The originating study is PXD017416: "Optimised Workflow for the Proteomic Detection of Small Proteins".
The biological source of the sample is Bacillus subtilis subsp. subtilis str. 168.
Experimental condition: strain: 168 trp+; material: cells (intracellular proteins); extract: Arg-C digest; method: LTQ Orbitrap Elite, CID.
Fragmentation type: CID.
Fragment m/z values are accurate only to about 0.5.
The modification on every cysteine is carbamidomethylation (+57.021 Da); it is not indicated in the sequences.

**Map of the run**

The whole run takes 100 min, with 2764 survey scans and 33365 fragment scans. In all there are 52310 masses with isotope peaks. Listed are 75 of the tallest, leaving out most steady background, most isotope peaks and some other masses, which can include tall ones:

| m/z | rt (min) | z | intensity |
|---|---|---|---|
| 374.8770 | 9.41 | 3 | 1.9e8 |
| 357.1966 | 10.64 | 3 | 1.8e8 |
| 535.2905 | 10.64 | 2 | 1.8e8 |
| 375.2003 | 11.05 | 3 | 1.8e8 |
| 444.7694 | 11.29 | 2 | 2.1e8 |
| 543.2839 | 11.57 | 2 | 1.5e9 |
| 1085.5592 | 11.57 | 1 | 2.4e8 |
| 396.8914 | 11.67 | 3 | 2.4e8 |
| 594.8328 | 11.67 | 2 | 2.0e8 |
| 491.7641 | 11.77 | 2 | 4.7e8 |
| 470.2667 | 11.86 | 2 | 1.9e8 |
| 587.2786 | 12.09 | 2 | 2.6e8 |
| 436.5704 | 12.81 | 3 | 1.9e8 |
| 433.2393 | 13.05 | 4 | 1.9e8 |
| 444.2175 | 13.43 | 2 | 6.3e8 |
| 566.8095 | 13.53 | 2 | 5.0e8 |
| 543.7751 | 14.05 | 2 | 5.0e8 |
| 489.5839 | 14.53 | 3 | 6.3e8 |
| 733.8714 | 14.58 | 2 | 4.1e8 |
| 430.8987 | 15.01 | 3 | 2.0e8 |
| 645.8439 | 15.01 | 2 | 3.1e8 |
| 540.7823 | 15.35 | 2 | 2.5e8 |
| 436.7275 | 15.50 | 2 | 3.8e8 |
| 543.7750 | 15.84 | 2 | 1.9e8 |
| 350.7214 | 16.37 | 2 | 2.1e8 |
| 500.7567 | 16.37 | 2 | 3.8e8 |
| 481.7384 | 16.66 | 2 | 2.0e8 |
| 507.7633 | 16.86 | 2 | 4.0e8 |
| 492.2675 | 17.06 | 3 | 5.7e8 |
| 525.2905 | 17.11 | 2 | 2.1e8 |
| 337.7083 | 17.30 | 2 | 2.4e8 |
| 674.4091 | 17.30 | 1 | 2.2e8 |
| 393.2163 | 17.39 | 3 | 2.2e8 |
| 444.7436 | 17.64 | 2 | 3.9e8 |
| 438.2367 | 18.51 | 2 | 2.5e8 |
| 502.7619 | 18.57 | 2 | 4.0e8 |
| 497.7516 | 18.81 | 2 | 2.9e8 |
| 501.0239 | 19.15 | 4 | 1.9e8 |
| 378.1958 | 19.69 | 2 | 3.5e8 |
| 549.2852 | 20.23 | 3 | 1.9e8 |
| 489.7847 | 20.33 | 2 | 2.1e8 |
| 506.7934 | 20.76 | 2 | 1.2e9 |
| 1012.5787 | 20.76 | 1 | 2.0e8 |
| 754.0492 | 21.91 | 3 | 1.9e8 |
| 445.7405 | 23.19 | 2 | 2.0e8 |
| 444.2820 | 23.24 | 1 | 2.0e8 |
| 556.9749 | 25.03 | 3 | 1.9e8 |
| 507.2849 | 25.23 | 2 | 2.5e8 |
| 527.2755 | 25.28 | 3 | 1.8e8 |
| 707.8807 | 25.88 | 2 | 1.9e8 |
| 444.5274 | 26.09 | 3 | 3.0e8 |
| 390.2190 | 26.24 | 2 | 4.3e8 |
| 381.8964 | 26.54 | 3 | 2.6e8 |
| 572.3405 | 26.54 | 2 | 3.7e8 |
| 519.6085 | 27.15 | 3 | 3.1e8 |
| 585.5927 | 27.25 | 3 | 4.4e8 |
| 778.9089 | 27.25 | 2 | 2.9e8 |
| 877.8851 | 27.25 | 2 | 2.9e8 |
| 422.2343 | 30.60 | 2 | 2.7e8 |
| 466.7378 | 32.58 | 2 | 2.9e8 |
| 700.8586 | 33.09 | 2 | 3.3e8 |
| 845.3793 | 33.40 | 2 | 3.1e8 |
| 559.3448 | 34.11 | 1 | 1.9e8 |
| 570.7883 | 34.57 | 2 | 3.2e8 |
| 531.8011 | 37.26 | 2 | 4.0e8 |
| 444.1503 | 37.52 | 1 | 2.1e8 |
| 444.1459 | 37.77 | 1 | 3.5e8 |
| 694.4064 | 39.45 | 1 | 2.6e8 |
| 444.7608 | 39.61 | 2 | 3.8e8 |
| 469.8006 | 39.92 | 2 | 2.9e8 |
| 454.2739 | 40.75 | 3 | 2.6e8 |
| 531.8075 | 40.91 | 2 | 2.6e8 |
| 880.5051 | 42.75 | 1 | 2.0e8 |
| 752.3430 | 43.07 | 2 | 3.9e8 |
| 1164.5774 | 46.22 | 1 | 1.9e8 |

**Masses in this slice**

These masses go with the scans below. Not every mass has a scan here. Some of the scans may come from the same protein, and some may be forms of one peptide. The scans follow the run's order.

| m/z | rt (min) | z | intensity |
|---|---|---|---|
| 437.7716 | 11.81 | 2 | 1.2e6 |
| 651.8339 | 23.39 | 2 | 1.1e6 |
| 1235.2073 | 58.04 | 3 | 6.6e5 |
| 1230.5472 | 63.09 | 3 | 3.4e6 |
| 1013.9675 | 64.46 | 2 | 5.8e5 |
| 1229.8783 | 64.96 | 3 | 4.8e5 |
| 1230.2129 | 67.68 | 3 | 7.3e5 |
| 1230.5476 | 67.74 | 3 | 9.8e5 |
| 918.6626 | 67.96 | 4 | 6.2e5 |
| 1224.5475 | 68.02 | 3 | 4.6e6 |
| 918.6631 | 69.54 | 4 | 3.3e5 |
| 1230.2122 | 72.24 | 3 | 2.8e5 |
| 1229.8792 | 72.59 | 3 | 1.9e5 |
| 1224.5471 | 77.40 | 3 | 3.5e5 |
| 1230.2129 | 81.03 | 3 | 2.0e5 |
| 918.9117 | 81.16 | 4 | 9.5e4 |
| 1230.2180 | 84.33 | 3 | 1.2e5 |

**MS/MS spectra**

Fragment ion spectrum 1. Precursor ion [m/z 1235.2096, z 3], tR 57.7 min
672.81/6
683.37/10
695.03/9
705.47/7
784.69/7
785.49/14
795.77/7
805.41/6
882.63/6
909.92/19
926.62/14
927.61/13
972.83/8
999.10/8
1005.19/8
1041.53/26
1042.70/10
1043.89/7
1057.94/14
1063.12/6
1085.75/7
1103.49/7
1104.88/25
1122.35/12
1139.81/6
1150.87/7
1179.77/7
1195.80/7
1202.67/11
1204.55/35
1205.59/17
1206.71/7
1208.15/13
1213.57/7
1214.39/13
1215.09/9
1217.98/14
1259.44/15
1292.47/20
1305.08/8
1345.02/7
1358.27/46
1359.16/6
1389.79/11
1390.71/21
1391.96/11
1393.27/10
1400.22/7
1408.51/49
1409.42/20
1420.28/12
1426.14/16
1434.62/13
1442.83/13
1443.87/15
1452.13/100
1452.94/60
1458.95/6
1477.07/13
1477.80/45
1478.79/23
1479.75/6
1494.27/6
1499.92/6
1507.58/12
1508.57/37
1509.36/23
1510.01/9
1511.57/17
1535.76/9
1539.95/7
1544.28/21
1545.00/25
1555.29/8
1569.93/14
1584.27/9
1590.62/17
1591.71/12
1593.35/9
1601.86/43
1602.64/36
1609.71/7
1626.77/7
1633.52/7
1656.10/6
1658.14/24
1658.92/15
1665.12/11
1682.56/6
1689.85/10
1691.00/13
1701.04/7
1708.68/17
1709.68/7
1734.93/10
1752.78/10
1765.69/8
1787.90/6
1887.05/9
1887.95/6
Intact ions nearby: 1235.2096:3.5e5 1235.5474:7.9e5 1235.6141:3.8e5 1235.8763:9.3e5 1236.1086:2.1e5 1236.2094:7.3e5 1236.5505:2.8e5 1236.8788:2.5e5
Matched peaks:
mz,ion
683.37,y6
785.49,b8-NH3
926.62,y8
999.10,b19-H2O++
1041.53,y9
1042.70,y9 isotope
1057.94,b20++
1104.88,y19++
1202.67,b12-H2O
1204.55,y10
1205.59,y10 isotope
1292.47,y22++
1389.79,b25++
1390.71,y11
1408.51,y24++
1452.13,y25++
1477.80,y12
1478.79,y12 isotope
1508.57,y26++
1511.57,b27++
1535.76,b15-H2O
1590.62,y13
1591.71,y13 isotope
1658.14,y29++
1665.12,b30++
1689.85,y14
1708.68,y30++ or b31++
1765.69,b32++
1787.90,b17
1887.05,b18
1887.95,b18 isotope
Proposed peptide: NSSTIDALSTMVM(+15.99)EGSM(+15.99)VKVISWYDNESGYSNR
Certainty: 0.90
Next best: NSSTIDALSTM(+15.99)VMEGSM(+15.99)VKVISWYDNESGYSNR (prob. 0.05)
Positional isomers that this scan does not fully resolve.

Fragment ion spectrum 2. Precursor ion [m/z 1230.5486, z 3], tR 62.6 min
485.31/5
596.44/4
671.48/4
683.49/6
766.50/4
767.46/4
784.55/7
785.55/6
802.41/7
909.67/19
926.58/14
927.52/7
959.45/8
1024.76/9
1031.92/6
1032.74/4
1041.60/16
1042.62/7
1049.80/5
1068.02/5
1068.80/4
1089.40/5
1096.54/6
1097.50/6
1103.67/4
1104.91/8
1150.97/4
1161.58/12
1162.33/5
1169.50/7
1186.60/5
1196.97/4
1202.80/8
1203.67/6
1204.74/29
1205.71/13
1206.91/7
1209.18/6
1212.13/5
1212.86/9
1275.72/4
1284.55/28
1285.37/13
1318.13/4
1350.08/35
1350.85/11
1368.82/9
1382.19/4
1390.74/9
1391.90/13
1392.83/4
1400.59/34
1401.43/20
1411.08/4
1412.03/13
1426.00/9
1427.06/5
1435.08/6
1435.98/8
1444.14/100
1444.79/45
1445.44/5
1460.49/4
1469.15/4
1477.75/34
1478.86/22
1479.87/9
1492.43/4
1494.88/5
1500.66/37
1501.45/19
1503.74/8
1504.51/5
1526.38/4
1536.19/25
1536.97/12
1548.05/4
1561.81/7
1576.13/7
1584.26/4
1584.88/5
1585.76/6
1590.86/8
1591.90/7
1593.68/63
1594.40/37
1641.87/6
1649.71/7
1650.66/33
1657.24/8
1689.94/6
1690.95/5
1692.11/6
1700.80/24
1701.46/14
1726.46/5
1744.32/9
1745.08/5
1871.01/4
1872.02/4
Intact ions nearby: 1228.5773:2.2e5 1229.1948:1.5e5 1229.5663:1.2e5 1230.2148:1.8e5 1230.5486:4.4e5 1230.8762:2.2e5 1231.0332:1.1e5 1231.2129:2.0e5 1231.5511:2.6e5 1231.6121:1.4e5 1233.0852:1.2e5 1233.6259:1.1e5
Matched peaks:
mz,ion
596.44,y5
671.48,b7-H2O
683.49,y6
784.55,b8-H2O
909.67,y8-H2O
1049.80,b20++
1103.67,b11-H2O
1161.58,y20++
1202.80,b12-H2O
1284.55,y22++
1350.08,y23++
1391.90,y11
1392.83,y11 isotope
1400.59,y24++
1444.14,y25++
1500.66,y26++
1503.74,b27++
1576.13,b29++
1593.68,y28++
1650.66,y29++
1700.80,y30++ or b31++
1744.32,y31++
1871.01,b18
1872.02,b18 isotope
Proposed peptide: NSSTIDALSTMVM(+15.99)EGSMVKVISWYDN(+0.98)ESGYSNR picked at isotope +1
Certainty: 0.90

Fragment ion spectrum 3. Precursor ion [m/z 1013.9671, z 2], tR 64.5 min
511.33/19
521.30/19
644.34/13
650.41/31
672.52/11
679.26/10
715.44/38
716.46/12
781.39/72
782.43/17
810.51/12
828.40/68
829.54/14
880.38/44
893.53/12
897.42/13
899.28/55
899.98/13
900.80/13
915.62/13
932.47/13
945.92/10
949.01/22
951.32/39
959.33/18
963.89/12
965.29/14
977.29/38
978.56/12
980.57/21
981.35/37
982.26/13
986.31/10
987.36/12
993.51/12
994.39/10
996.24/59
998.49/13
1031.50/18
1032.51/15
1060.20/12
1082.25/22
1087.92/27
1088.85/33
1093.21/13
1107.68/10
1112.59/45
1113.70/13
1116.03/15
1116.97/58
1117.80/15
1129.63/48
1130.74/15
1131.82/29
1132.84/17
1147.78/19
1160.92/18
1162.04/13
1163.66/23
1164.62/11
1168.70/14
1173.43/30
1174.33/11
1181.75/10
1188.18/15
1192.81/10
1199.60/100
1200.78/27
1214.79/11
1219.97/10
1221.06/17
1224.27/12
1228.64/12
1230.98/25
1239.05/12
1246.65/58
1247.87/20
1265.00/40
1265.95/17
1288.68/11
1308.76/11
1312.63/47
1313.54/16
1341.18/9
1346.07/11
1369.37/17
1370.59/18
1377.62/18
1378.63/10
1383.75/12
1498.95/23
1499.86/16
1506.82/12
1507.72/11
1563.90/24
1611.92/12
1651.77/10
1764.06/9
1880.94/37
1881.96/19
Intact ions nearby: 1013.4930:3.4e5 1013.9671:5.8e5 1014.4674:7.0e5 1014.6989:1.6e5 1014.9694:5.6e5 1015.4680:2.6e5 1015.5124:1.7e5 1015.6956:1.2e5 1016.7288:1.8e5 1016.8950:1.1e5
Matched peaks:
mz,ion
511.33,b5-H2O
521.30,y5
644.34,b6
650.41,y6
715.44,b7
716.46,b7 isotope
781.39,y7
782.43,y7 isotope
810.51,b8-H2O
828.40,b8
829.54,b8 isotope
880.38,y8
897.42,b9-H2O
915.62,b9
993.51,y9-H2O
994.39,y9-H2O isotope
998.49,b10-H2O
1112.59,y10
1113.70,y10 isotope
1129.63,b11-H2O
1130.74,b11-H2O isotope
1199.60,y11
1200.78,y11 isotope
1228.64,b12-H2O
1246.65,b12
1312.63,y12
1313.54,y12 isotope
1377.62,b13
1378.63,b13 isotope
1383.75,y13
1506.82,b14
1507.72,b14 isotope
1611.92,y15
1880.94,b18
1881.96,b18 isotope
Proposed peptide: (+26.02)-NSSTIDALSTMVMEGSMVK
Certainty: 0.90

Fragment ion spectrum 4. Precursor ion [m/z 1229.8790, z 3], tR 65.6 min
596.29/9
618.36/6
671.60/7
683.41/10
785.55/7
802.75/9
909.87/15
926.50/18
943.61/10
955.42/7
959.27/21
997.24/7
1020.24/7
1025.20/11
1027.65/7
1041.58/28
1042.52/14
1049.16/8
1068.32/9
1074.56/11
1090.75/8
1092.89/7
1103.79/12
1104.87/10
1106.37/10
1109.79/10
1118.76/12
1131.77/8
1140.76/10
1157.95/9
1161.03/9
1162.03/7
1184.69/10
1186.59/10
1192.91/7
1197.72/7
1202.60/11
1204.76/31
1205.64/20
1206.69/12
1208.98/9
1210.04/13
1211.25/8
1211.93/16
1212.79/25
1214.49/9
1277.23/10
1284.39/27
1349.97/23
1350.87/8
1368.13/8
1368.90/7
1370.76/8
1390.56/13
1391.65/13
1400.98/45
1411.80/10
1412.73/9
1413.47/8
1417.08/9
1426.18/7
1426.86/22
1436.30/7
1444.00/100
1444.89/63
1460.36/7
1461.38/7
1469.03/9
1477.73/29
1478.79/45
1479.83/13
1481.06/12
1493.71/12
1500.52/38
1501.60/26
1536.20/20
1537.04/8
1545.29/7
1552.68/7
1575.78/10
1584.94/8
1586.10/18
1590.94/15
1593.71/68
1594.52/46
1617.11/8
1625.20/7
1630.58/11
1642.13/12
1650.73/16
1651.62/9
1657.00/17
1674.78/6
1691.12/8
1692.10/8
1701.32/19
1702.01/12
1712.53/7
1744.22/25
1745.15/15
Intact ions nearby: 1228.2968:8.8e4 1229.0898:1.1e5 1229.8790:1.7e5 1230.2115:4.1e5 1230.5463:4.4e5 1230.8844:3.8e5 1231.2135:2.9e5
Against scan 1, the neutral mass is about 15.99 Da lighter. The peaks in common include that scan's y6, y8, y9, y10, y11, y12 and y13. Moved by the same mass, divided by the ion's charge: scan 1's b30++ to 1657.00, y22++ to 1284.39, y25++ to 1444.00, y26++ to 1500.52.
Matched peaks:
mz,ion
596.29,y5
618.36,b6
683.41,y6
785.55,b8-NH3
926.50,y8
959.27,y16++
1041.58,y9
1042.52,y9 isotope
1068.32,y18++
1106.37,b21++
1161.03,y20++
1202.60,b12-H2O
1204.76,y10
1205.64,y10 isotope
1284.39,y22++
1349.97,y23++
1390.56,y11
1391.65,y11 isotope
1444.00,y25++
1477.73,y12
1478.79,b14-H2O
1479.83,b14-H2O isotope
1500.52,y26++
1536.20,y27++
1590.94,y13
1593.71,y28++
1657.00,b30++
1744.22,y31++
Proposed peptide: NSSTIDALSTMVM(+15.99)EGSMVKVISWYDNESGYSNR
Certainty: 0.85
Next best: NSSTIDALSTM(+15.99)VMEGSMVKVISWYDNESGYSNR (prob. 0.10); NSSTIDALSTMVMEGSM(+15.99)VKVISWYDNESGYSNR (prob. 0.05)
Positional isomers that this scan does not fully resolve.

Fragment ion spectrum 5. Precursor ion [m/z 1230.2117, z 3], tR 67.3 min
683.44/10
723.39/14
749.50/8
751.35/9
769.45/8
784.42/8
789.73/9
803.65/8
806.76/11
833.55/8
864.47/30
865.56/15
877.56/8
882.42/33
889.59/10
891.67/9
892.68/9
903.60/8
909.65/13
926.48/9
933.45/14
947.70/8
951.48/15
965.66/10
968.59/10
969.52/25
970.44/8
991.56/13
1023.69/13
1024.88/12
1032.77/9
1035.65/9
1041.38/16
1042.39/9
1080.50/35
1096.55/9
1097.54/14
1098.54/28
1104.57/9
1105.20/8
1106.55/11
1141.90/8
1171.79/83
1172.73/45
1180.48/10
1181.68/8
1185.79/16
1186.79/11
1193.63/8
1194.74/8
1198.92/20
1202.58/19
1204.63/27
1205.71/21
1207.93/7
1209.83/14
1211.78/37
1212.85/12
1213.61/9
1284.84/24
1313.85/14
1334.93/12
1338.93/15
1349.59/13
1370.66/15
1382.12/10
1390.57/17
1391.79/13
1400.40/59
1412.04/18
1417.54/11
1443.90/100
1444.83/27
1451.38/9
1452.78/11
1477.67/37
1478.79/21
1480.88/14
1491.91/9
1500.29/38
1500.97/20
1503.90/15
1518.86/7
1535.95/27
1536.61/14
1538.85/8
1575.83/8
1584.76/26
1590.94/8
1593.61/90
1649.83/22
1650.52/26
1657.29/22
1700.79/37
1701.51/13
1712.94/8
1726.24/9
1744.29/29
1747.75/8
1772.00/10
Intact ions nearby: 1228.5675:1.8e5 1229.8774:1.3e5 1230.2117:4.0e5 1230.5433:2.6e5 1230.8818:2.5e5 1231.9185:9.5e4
Matched peaks:
mz,ion
683.44,y6 or y17+++
803.65,b8
926.48,y8
991.56,b10 or b19-H2O++
1041.38,y9
1042.39,y9 isotope
1096.55,y19++
1104.57,b11-H2O
1106.55,b21++
1204.63,y10 or b12-NH3
1349.59,y23++
1382.12,b25++
1390.57,y11
1400.40,y24++
1443.90,y25++
1477.67,y12
1478.79,y12 isotope
1500.29,y26++
1503.90,b27++
1535.95,y27++
1536.61,b15-H2O
1575.83,b29++
1593.61,y28++
1649.83,y29++
1657.29,b30++
Proposed peptide: N(+0.98)SSTIDALSTMVM(+15.99)EGSMVKVISWYDNESGYSNR
Certainty: 0.40
Next best: N(+0.98)SSTIDALSTM(+15.99)VMEGSMVKVISWYDNESGYSNR (prob. 0.10)
Positional isomers that this scan does not fully resolve.

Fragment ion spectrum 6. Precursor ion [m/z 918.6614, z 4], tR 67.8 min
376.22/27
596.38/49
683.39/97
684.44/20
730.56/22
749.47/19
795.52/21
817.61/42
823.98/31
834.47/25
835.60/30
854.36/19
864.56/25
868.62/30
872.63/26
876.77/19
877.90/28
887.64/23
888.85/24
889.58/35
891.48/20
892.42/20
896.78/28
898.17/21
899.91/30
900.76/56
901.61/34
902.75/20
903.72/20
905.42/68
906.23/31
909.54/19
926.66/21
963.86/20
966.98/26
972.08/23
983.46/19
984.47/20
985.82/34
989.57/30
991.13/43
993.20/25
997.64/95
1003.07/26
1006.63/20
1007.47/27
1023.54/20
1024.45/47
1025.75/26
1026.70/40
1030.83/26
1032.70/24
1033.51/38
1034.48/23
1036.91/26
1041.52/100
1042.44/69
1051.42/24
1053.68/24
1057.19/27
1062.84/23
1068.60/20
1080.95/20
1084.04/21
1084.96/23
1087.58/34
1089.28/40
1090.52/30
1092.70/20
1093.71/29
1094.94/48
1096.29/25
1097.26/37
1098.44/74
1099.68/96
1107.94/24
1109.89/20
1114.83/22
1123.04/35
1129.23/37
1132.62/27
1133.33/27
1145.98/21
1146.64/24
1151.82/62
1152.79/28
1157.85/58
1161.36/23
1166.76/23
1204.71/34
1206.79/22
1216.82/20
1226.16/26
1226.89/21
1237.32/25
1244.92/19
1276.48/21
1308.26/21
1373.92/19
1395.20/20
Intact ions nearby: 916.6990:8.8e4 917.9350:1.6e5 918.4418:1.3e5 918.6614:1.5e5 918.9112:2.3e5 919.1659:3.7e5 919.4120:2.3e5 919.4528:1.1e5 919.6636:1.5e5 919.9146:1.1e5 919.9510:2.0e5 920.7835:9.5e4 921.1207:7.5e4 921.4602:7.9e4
Against scan 4, this peptide measures about 16.00 Da lighter. Recurring here: that scan's y5, y6, y9, y10 and y20++. Moved by the same mass, divided by the ion's charge: scan 4's b21++ to 1098.44.
Matched peaks:
mz,ion
376.22,y3
596.38,y5
683.39,y6
684.44,y6 isotope
889.58,b9
909.54,y15++ or y8-NH3
1023.54,y9-H2O
1024.45,y17++ or y9-NH3
1032.70,b20-H2O++
1041.52,y9
1042.44,y9 isotope
1094.94,y29+++
1098.44,b21++
1157.85,y31+++
1161.36,y20++
1204.71,y10
1226.89,y21++
1373.92,b25++
Proposed peptide: NSSTIDALSTMVMEGSMVKVISWYDNESGYSNR
Certainty: 0.99

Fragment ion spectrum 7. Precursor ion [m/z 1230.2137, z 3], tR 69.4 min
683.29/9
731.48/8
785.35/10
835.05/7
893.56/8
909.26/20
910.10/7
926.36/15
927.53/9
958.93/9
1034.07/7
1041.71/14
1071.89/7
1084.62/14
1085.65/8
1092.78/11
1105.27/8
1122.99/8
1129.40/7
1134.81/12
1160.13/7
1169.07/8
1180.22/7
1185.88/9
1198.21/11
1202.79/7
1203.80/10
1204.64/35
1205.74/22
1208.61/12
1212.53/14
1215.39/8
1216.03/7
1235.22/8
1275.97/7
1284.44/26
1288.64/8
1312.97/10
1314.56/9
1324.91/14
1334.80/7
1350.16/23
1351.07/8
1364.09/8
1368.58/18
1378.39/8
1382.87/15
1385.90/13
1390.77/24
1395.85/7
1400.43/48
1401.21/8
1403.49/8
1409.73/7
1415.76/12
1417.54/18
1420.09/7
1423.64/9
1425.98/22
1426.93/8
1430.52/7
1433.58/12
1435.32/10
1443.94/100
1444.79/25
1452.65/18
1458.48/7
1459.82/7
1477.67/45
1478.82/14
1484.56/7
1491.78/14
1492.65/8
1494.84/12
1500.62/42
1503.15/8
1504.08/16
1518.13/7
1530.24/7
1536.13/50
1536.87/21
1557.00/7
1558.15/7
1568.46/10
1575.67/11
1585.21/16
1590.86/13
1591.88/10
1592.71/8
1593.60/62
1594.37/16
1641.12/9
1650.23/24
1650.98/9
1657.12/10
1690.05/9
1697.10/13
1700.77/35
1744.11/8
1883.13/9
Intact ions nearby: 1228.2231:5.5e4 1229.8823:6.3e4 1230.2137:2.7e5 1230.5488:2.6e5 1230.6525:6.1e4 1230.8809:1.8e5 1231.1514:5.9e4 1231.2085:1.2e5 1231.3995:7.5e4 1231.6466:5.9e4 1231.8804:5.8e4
Matched peaks: -
Proposed peptide: unassigned

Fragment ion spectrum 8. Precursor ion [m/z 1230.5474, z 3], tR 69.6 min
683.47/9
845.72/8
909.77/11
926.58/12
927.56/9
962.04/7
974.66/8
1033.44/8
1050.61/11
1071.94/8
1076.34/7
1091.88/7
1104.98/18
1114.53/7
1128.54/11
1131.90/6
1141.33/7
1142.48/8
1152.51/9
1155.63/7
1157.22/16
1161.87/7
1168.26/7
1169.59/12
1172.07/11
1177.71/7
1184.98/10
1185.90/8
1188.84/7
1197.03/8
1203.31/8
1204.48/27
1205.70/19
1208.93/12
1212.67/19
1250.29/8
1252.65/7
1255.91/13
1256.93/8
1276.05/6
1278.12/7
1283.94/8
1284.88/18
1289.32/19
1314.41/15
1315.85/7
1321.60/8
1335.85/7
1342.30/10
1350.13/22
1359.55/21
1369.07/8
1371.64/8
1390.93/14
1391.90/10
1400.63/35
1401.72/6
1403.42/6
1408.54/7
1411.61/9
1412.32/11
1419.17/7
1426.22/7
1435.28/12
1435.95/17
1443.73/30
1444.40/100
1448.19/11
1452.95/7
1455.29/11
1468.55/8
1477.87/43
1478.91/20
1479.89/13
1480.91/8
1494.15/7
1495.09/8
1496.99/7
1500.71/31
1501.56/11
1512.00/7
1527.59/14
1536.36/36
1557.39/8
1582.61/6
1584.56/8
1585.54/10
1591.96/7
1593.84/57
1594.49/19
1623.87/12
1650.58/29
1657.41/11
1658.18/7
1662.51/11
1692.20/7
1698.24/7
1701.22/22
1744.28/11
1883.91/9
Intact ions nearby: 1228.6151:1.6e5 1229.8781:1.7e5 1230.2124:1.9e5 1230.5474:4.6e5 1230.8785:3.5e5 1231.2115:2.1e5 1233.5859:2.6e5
Matched peaks:
mz,ion
683.47,y6
1104.98,y19++
1169.59,y20++
1284.88,y22++
1350.13,y23++
1400.63,y24++
1435.28,y25-H2O++
1444.40,y25++
1500.71,y26++
1536.36,y27++
1593.84,y28++
1650.58,y29++
1657.41,b30++
1701.22,y30++ or b31++
1744.28,y31++
Proposed peptide: NSSTIDALSTMVMEGSM(+15.99)VKVISWYDN(+0.98)ESGYSNR picked at isotope +1
Certainty: 0.50
Next best: N(+0.98)SSTIDALSTMVMEGSM(+15.99)VKVISWYDN(+0.98)ESGYSNR (prob. 0.30); N(+0.98)SSTIDALSTMVMEGSM(+15.99)VKVISWYDNESGYSN(+0.98)R (prob. 0.05)

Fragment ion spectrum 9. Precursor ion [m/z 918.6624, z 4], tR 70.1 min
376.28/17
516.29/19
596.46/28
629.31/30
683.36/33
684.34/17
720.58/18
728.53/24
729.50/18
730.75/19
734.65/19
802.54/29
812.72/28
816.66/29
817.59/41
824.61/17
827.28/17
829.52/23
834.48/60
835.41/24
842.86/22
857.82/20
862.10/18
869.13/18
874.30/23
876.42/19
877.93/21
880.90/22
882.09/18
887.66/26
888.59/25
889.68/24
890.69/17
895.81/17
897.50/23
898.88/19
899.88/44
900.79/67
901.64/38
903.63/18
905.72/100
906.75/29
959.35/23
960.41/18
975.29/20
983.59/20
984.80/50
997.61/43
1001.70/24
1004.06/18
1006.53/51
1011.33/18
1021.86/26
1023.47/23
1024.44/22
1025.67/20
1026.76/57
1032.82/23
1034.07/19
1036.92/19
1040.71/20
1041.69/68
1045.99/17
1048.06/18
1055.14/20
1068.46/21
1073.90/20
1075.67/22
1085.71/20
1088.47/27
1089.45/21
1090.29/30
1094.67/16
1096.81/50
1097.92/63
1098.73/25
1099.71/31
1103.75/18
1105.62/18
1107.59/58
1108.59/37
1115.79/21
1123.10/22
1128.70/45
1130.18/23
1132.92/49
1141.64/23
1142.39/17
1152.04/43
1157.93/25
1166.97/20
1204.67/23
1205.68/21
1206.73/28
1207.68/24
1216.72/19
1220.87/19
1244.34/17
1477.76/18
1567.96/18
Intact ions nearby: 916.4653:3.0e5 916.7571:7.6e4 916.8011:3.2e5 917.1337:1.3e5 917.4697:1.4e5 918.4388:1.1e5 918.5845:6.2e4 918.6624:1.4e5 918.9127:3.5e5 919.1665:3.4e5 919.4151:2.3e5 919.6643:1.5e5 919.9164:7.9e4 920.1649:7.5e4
Same precursor as scan 6, but 2 min later. Shared peaks include scan 6's y3, y5, y6 and y10.
Matched peaks:
mz,ion
376.28,y3
596.46,y5
683.36,y6
684.34,y6 isotope
802.54,b8
959.35,y16++
1041.69,b20++ or y9
1068.46,y18++
1096.81,y19++
1097.92,b21++
1128.70,y30+++
1141.64,b22++
1204.67,y10
1205.68,y10 isotope
1220.87,b12
1477.76,y12
Proposed peptide: NSSTIDALSTMVMEGSMVKVISWYDNESGYSNR
Certainty: 0.99

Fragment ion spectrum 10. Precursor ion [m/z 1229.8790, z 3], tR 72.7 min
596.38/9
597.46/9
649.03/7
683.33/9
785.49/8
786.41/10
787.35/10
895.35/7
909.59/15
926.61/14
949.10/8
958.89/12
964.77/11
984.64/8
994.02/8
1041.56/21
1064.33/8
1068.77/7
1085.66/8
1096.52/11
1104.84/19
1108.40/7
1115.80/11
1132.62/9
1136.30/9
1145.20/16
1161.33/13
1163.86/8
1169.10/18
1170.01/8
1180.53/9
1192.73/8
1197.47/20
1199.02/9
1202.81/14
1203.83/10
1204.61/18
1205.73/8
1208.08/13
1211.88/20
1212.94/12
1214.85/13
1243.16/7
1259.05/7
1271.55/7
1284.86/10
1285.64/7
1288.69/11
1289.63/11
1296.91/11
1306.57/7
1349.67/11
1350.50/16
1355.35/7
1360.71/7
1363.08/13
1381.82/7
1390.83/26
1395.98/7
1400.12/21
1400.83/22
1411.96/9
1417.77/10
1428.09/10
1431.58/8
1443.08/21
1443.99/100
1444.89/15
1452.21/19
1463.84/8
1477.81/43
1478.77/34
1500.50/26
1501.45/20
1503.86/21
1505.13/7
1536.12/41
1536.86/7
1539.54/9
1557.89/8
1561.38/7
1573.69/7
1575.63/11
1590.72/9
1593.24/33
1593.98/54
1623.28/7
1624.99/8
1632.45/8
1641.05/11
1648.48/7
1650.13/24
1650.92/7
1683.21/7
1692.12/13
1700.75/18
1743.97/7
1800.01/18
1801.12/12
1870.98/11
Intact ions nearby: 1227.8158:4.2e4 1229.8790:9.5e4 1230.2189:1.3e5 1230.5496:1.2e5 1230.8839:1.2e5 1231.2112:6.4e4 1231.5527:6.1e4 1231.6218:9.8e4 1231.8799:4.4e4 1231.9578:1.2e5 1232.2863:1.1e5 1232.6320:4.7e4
Matched peaks:
mz,ion
596.38,y5
683.33,y6
785.49,b8-NH3
909.59,y15++ or y8-NH3
926.61,y8
1041.56,y9
1096.52,y19++
1161.33,y20++
1204.61,y10
1205.73,y10 isotope
1349.67,y23++ or b13-H2O
1381.82,b25++
1390.83,y11
1400.12,y24++
1443.99,y25++
1477.81,y12
1478.77,y12 isotope
1500.50,y26++
1536.12,y27++
1536.86,b15-NH3
1575.63,b29++
1590.72,y13
1593.24,y28++
1641.05,b16 or y29-H2O++
1650.13,y29++
1700.75,y30++ or b31++
1743.97,y31++
1800.01,y15-H2O
1801.12,y15-H2O isotope
1870.98,b18
Proposed peptide: NSSTIDALSTM(+15.99)VMEGSMVKVISWYDNESGYSNR
Certainty: 0.45
Next best: NSSTIDALSTMVM(+15.99)EGSMVKVISWYDNESGYSNR (prob. 0.40); NSSTIDALSTMVMEGSM(+15.99)VKVISWYDNESGYSNR (prob. 0.15)
Positional isomers that this scan does not fully resolve.

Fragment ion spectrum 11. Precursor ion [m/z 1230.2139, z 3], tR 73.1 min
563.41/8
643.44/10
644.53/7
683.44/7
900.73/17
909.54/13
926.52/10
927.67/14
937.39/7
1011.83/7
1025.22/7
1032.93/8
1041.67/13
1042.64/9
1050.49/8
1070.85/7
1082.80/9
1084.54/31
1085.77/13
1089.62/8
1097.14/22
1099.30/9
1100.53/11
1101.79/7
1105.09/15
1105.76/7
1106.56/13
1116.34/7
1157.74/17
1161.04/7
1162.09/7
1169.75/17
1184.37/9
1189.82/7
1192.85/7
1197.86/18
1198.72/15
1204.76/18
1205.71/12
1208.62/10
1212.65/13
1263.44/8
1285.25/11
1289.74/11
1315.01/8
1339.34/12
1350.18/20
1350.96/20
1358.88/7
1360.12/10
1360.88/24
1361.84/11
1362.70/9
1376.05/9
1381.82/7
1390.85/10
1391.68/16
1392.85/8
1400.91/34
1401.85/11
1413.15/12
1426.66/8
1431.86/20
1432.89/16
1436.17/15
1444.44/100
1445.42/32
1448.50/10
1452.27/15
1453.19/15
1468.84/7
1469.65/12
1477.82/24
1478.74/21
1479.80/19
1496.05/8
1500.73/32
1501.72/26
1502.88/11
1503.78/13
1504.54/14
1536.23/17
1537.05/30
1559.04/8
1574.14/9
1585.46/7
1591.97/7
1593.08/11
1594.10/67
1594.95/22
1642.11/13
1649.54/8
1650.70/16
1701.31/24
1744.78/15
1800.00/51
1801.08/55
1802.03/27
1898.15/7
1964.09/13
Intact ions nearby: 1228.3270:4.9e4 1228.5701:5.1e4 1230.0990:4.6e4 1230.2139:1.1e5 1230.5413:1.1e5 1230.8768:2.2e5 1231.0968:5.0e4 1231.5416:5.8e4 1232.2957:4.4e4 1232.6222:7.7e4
Relative to scan 4, this peptide measures about 1.00 Da heavier. The peaks in common include scan 4's y6, y23++, y25++, y26++, y27++ and y28++.
Matched peaks:
mz,ion
683.44,y6
900.73,y23+++
1032.93,y17++
1105.09,y19++
1169.75,y20++
1350.18,y23++
1381.82,b25++
1391.68,y11
1392.85,y11 isotope
1400.91,y24++
1444.44,y25++
1500.73,y26++
1503.78,b27++
1536.23,y27++
1594.10,y28++
1650.70,y29++
1744.78,y31++
Proposed peptide: NSSTIDALSTMVMEGSM(+15.99)VKVISWYDN(+0.98)ESGYSNR
Certainty: 0.70
Next best: NSSTIDALSTMVMEGSM(+15.99)VKVISWYDNESGYSN(+0.98)R (prob. 0.10)
Positional isomers that this scan does not fully resolve.

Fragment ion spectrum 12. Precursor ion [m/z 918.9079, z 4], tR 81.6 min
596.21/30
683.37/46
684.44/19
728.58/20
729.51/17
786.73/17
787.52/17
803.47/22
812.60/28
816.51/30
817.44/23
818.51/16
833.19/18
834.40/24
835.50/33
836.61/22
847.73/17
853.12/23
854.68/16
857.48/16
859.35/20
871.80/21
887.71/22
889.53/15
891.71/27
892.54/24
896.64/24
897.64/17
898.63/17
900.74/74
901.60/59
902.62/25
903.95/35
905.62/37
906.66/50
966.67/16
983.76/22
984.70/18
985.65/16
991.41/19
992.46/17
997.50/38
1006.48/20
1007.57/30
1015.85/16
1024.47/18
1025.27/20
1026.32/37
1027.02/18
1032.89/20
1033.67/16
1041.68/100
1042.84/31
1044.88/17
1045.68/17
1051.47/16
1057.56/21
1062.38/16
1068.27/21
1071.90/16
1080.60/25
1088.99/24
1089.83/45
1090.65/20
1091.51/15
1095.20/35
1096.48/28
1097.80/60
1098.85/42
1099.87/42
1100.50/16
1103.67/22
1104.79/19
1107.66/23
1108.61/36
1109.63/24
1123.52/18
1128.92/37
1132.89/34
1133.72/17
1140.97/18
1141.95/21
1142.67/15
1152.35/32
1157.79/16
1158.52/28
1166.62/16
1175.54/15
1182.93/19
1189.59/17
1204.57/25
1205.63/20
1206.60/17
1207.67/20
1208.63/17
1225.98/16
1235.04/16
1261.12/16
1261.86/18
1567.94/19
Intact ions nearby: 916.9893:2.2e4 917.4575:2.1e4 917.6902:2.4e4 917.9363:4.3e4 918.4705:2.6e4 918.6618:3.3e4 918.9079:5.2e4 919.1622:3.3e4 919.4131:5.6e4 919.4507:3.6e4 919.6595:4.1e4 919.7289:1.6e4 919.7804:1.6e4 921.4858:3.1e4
Against scan 9, the neutral mass is about 0.98 Da heavier. Recurring here: that scan's y5, y6, y10, y18++, y19++ and y30+++.
Matched peaks:
mz,ion
596.21,y5
683.37,y6
684.44,y6 isotope
803.47,b8
991.41,b10
1024.47,y17++ or y9-NH3
1041.68,y9
1042.84,y9 isotope
1068.27,y18++
1095.20,y29+++
1096.48,y19++
1128.92,y30+++
1204.57,y10
1205.63,y10 isotope
1235.04,b23++
1567.94,b29++
Proposed peptide: N(+0.98)SSTIDALSTMVMEGSMVKVISWYDNESGYSNR
Certainty: 0.85

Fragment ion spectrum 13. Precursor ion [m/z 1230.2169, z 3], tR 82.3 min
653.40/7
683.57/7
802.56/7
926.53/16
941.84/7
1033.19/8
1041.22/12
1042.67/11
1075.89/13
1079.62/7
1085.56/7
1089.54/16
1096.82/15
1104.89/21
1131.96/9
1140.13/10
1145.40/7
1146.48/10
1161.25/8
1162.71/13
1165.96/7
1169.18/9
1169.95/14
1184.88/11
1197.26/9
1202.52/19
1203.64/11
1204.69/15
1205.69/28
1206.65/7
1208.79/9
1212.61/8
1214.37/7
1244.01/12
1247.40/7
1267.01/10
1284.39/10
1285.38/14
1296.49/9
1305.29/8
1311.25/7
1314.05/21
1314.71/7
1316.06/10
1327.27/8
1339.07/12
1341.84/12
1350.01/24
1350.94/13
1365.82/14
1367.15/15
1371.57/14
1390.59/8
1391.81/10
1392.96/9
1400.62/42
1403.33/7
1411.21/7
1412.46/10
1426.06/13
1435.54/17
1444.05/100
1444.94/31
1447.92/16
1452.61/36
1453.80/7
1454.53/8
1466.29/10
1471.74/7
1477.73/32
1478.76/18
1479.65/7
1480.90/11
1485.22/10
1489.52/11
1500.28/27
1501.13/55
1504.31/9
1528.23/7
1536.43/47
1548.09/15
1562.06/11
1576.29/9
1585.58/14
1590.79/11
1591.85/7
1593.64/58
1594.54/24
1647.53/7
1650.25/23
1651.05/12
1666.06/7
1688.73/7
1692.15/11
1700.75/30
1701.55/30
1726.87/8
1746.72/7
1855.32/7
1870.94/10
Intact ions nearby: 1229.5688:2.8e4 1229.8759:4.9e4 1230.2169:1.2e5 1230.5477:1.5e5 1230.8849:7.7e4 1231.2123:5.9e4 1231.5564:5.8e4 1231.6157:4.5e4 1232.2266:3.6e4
Matched peaks: -
Proposed peptide: no reliable match

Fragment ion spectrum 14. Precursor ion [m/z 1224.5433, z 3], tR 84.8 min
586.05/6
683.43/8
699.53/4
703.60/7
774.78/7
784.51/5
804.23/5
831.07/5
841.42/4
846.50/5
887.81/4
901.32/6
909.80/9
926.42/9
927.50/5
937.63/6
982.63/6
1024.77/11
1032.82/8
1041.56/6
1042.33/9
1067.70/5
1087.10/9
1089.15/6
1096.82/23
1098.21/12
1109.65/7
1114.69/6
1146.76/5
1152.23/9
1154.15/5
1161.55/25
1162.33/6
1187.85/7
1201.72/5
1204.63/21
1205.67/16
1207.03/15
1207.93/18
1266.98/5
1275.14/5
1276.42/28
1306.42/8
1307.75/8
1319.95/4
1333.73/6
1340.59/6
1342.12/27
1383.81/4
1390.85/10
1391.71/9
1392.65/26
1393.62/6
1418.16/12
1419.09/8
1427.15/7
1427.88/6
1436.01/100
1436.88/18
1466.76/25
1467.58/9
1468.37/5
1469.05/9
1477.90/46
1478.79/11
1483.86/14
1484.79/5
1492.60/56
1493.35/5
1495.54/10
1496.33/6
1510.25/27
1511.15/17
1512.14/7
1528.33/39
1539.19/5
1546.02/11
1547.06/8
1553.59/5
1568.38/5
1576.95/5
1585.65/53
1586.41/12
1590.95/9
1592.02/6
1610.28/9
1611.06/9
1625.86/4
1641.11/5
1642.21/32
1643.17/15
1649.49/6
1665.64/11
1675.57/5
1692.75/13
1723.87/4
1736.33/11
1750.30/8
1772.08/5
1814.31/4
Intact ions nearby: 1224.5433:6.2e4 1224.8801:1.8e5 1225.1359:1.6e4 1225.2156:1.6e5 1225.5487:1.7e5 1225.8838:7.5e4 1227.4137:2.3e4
The same neutral mass as scan 9, at another charge, but 15 min later. The peaks in common include that scan's b21++, y10, y12 and y19++.
Matched peaks:
mz,ion
926.42,y8
927.50,y8 isotope
1024.77,y17++
1096.82,y19++
1098.21,b21++
1204.63,y10
1205.67,y10 isotope
1276.42,y22++
1436.01,y25++
1477.90,y12
1478.79,y12 isotope
1492.60,y26++
1495.54,b27++
1585.65,y28++
1642.21,y29++
1692.75,y30++ or b31++
Proposed peptide: NSSTIDALSTMVMEGSMVKVISWYDNESGYSNR
Certainty: 0.99

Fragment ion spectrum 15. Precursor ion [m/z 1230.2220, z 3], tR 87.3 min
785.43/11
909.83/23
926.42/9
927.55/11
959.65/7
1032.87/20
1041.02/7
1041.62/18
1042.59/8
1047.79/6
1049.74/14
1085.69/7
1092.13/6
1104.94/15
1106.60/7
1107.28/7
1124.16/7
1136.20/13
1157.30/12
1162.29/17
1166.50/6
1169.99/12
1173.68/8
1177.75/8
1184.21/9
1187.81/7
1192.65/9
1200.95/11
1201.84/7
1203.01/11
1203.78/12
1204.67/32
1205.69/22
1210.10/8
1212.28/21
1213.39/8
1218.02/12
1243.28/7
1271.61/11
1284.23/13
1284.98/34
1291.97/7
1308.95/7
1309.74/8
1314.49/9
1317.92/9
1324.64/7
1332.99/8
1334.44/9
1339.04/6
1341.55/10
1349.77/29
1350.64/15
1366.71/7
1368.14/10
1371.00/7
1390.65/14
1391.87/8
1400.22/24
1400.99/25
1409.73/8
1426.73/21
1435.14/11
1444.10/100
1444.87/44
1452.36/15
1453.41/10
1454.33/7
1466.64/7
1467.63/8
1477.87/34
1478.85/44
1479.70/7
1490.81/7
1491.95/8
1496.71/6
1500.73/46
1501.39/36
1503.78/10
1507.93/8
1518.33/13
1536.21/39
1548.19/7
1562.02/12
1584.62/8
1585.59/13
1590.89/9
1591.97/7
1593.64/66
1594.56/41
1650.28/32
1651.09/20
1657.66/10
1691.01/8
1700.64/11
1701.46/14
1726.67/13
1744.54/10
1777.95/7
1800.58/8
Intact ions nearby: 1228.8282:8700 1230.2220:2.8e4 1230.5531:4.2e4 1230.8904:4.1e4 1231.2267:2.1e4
Matched peaks: -
Proposed peptide: not identified

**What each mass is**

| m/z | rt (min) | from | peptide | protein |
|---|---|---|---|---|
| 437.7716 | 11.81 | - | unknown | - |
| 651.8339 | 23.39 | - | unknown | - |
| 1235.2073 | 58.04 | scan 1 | NSSTIDALSTMVM(+15.99)EGSM(+15.99)VKVISWYDNESGYSNR (site uncertain) | gapA |
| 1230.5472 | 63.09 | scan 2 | NSSTIDALSTMVM(+15.99)EGSMVKVISWYDN(+0.98)ESGYSNR picked at isotope +1 | gapA |
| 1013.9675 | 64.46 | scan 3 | (+26.02)-NSSTIDALSTMVMEGSMVK | gapA |
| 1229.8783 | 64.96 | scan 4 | NSSTIDALSTMVM(+15.99)EGSMVKVISWYDNESGYSNR (site uncertain) | gapA |
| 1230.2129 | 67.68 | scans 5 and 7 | N(+0.98)SSTIDALSTMVM(+15.99)EGSMVKVISWYDNESGYSNR (only a guess) | gapA, if the peptide is right |
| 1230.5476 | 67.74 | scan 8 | NSSTIDALSTMVMEGSM(+15.99)VKVISWYDN(+0.98)ESGYSNR picked at isotope +1 (modification uncertain) | gapA |
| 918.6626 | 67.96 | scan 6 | NSSTIDALSTMVMEGSMVKVISWYDNESGYSNR | gapA |
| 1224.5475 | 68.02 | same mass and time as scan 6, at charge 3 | NSSTIDALSTMVMEGSMVKVISWYDNESGYSNR | gapA |
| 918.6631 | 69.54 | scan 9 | NSSTIDALSTMVMEGSMVKVISWYDNESGYSNR | gapA |
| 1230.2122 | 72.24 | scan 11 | NSSTIDALSTMVMEGSM(+15.99)VKVISWYDN(+0.98)ESGYSNR (uncertain) | gapA, if the peptide is right |
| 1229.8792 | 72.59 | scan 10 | NSSTIDALSTM(+15.99)VMEGSMVKVISWYDNESGYSNR (site uncertain) | gapA |
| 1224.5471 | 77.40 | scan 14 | NSSTIDALSTMVMEGSMVKVISWYDNESGYSNR | gapA |
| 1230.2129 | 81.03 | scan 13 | unknown | - |
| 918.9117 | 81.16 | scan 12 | N(+0.98)SSTIDALSTMVMEGSMVKVISWYDNESGYSNR | gapA |
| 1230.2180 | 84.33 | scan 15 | unknown | - |

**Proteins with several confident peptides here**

- Scans 1, 2, 3, 4, 6, 8, 9, 10, 12 and 14: 2 peptides of Glyceraldehyde-3-phosphate dehydrogenase 1 (gapA, P09124). These scans cover residues 290-322 of its 335 residues. Scans 5 and 11 may belong here too.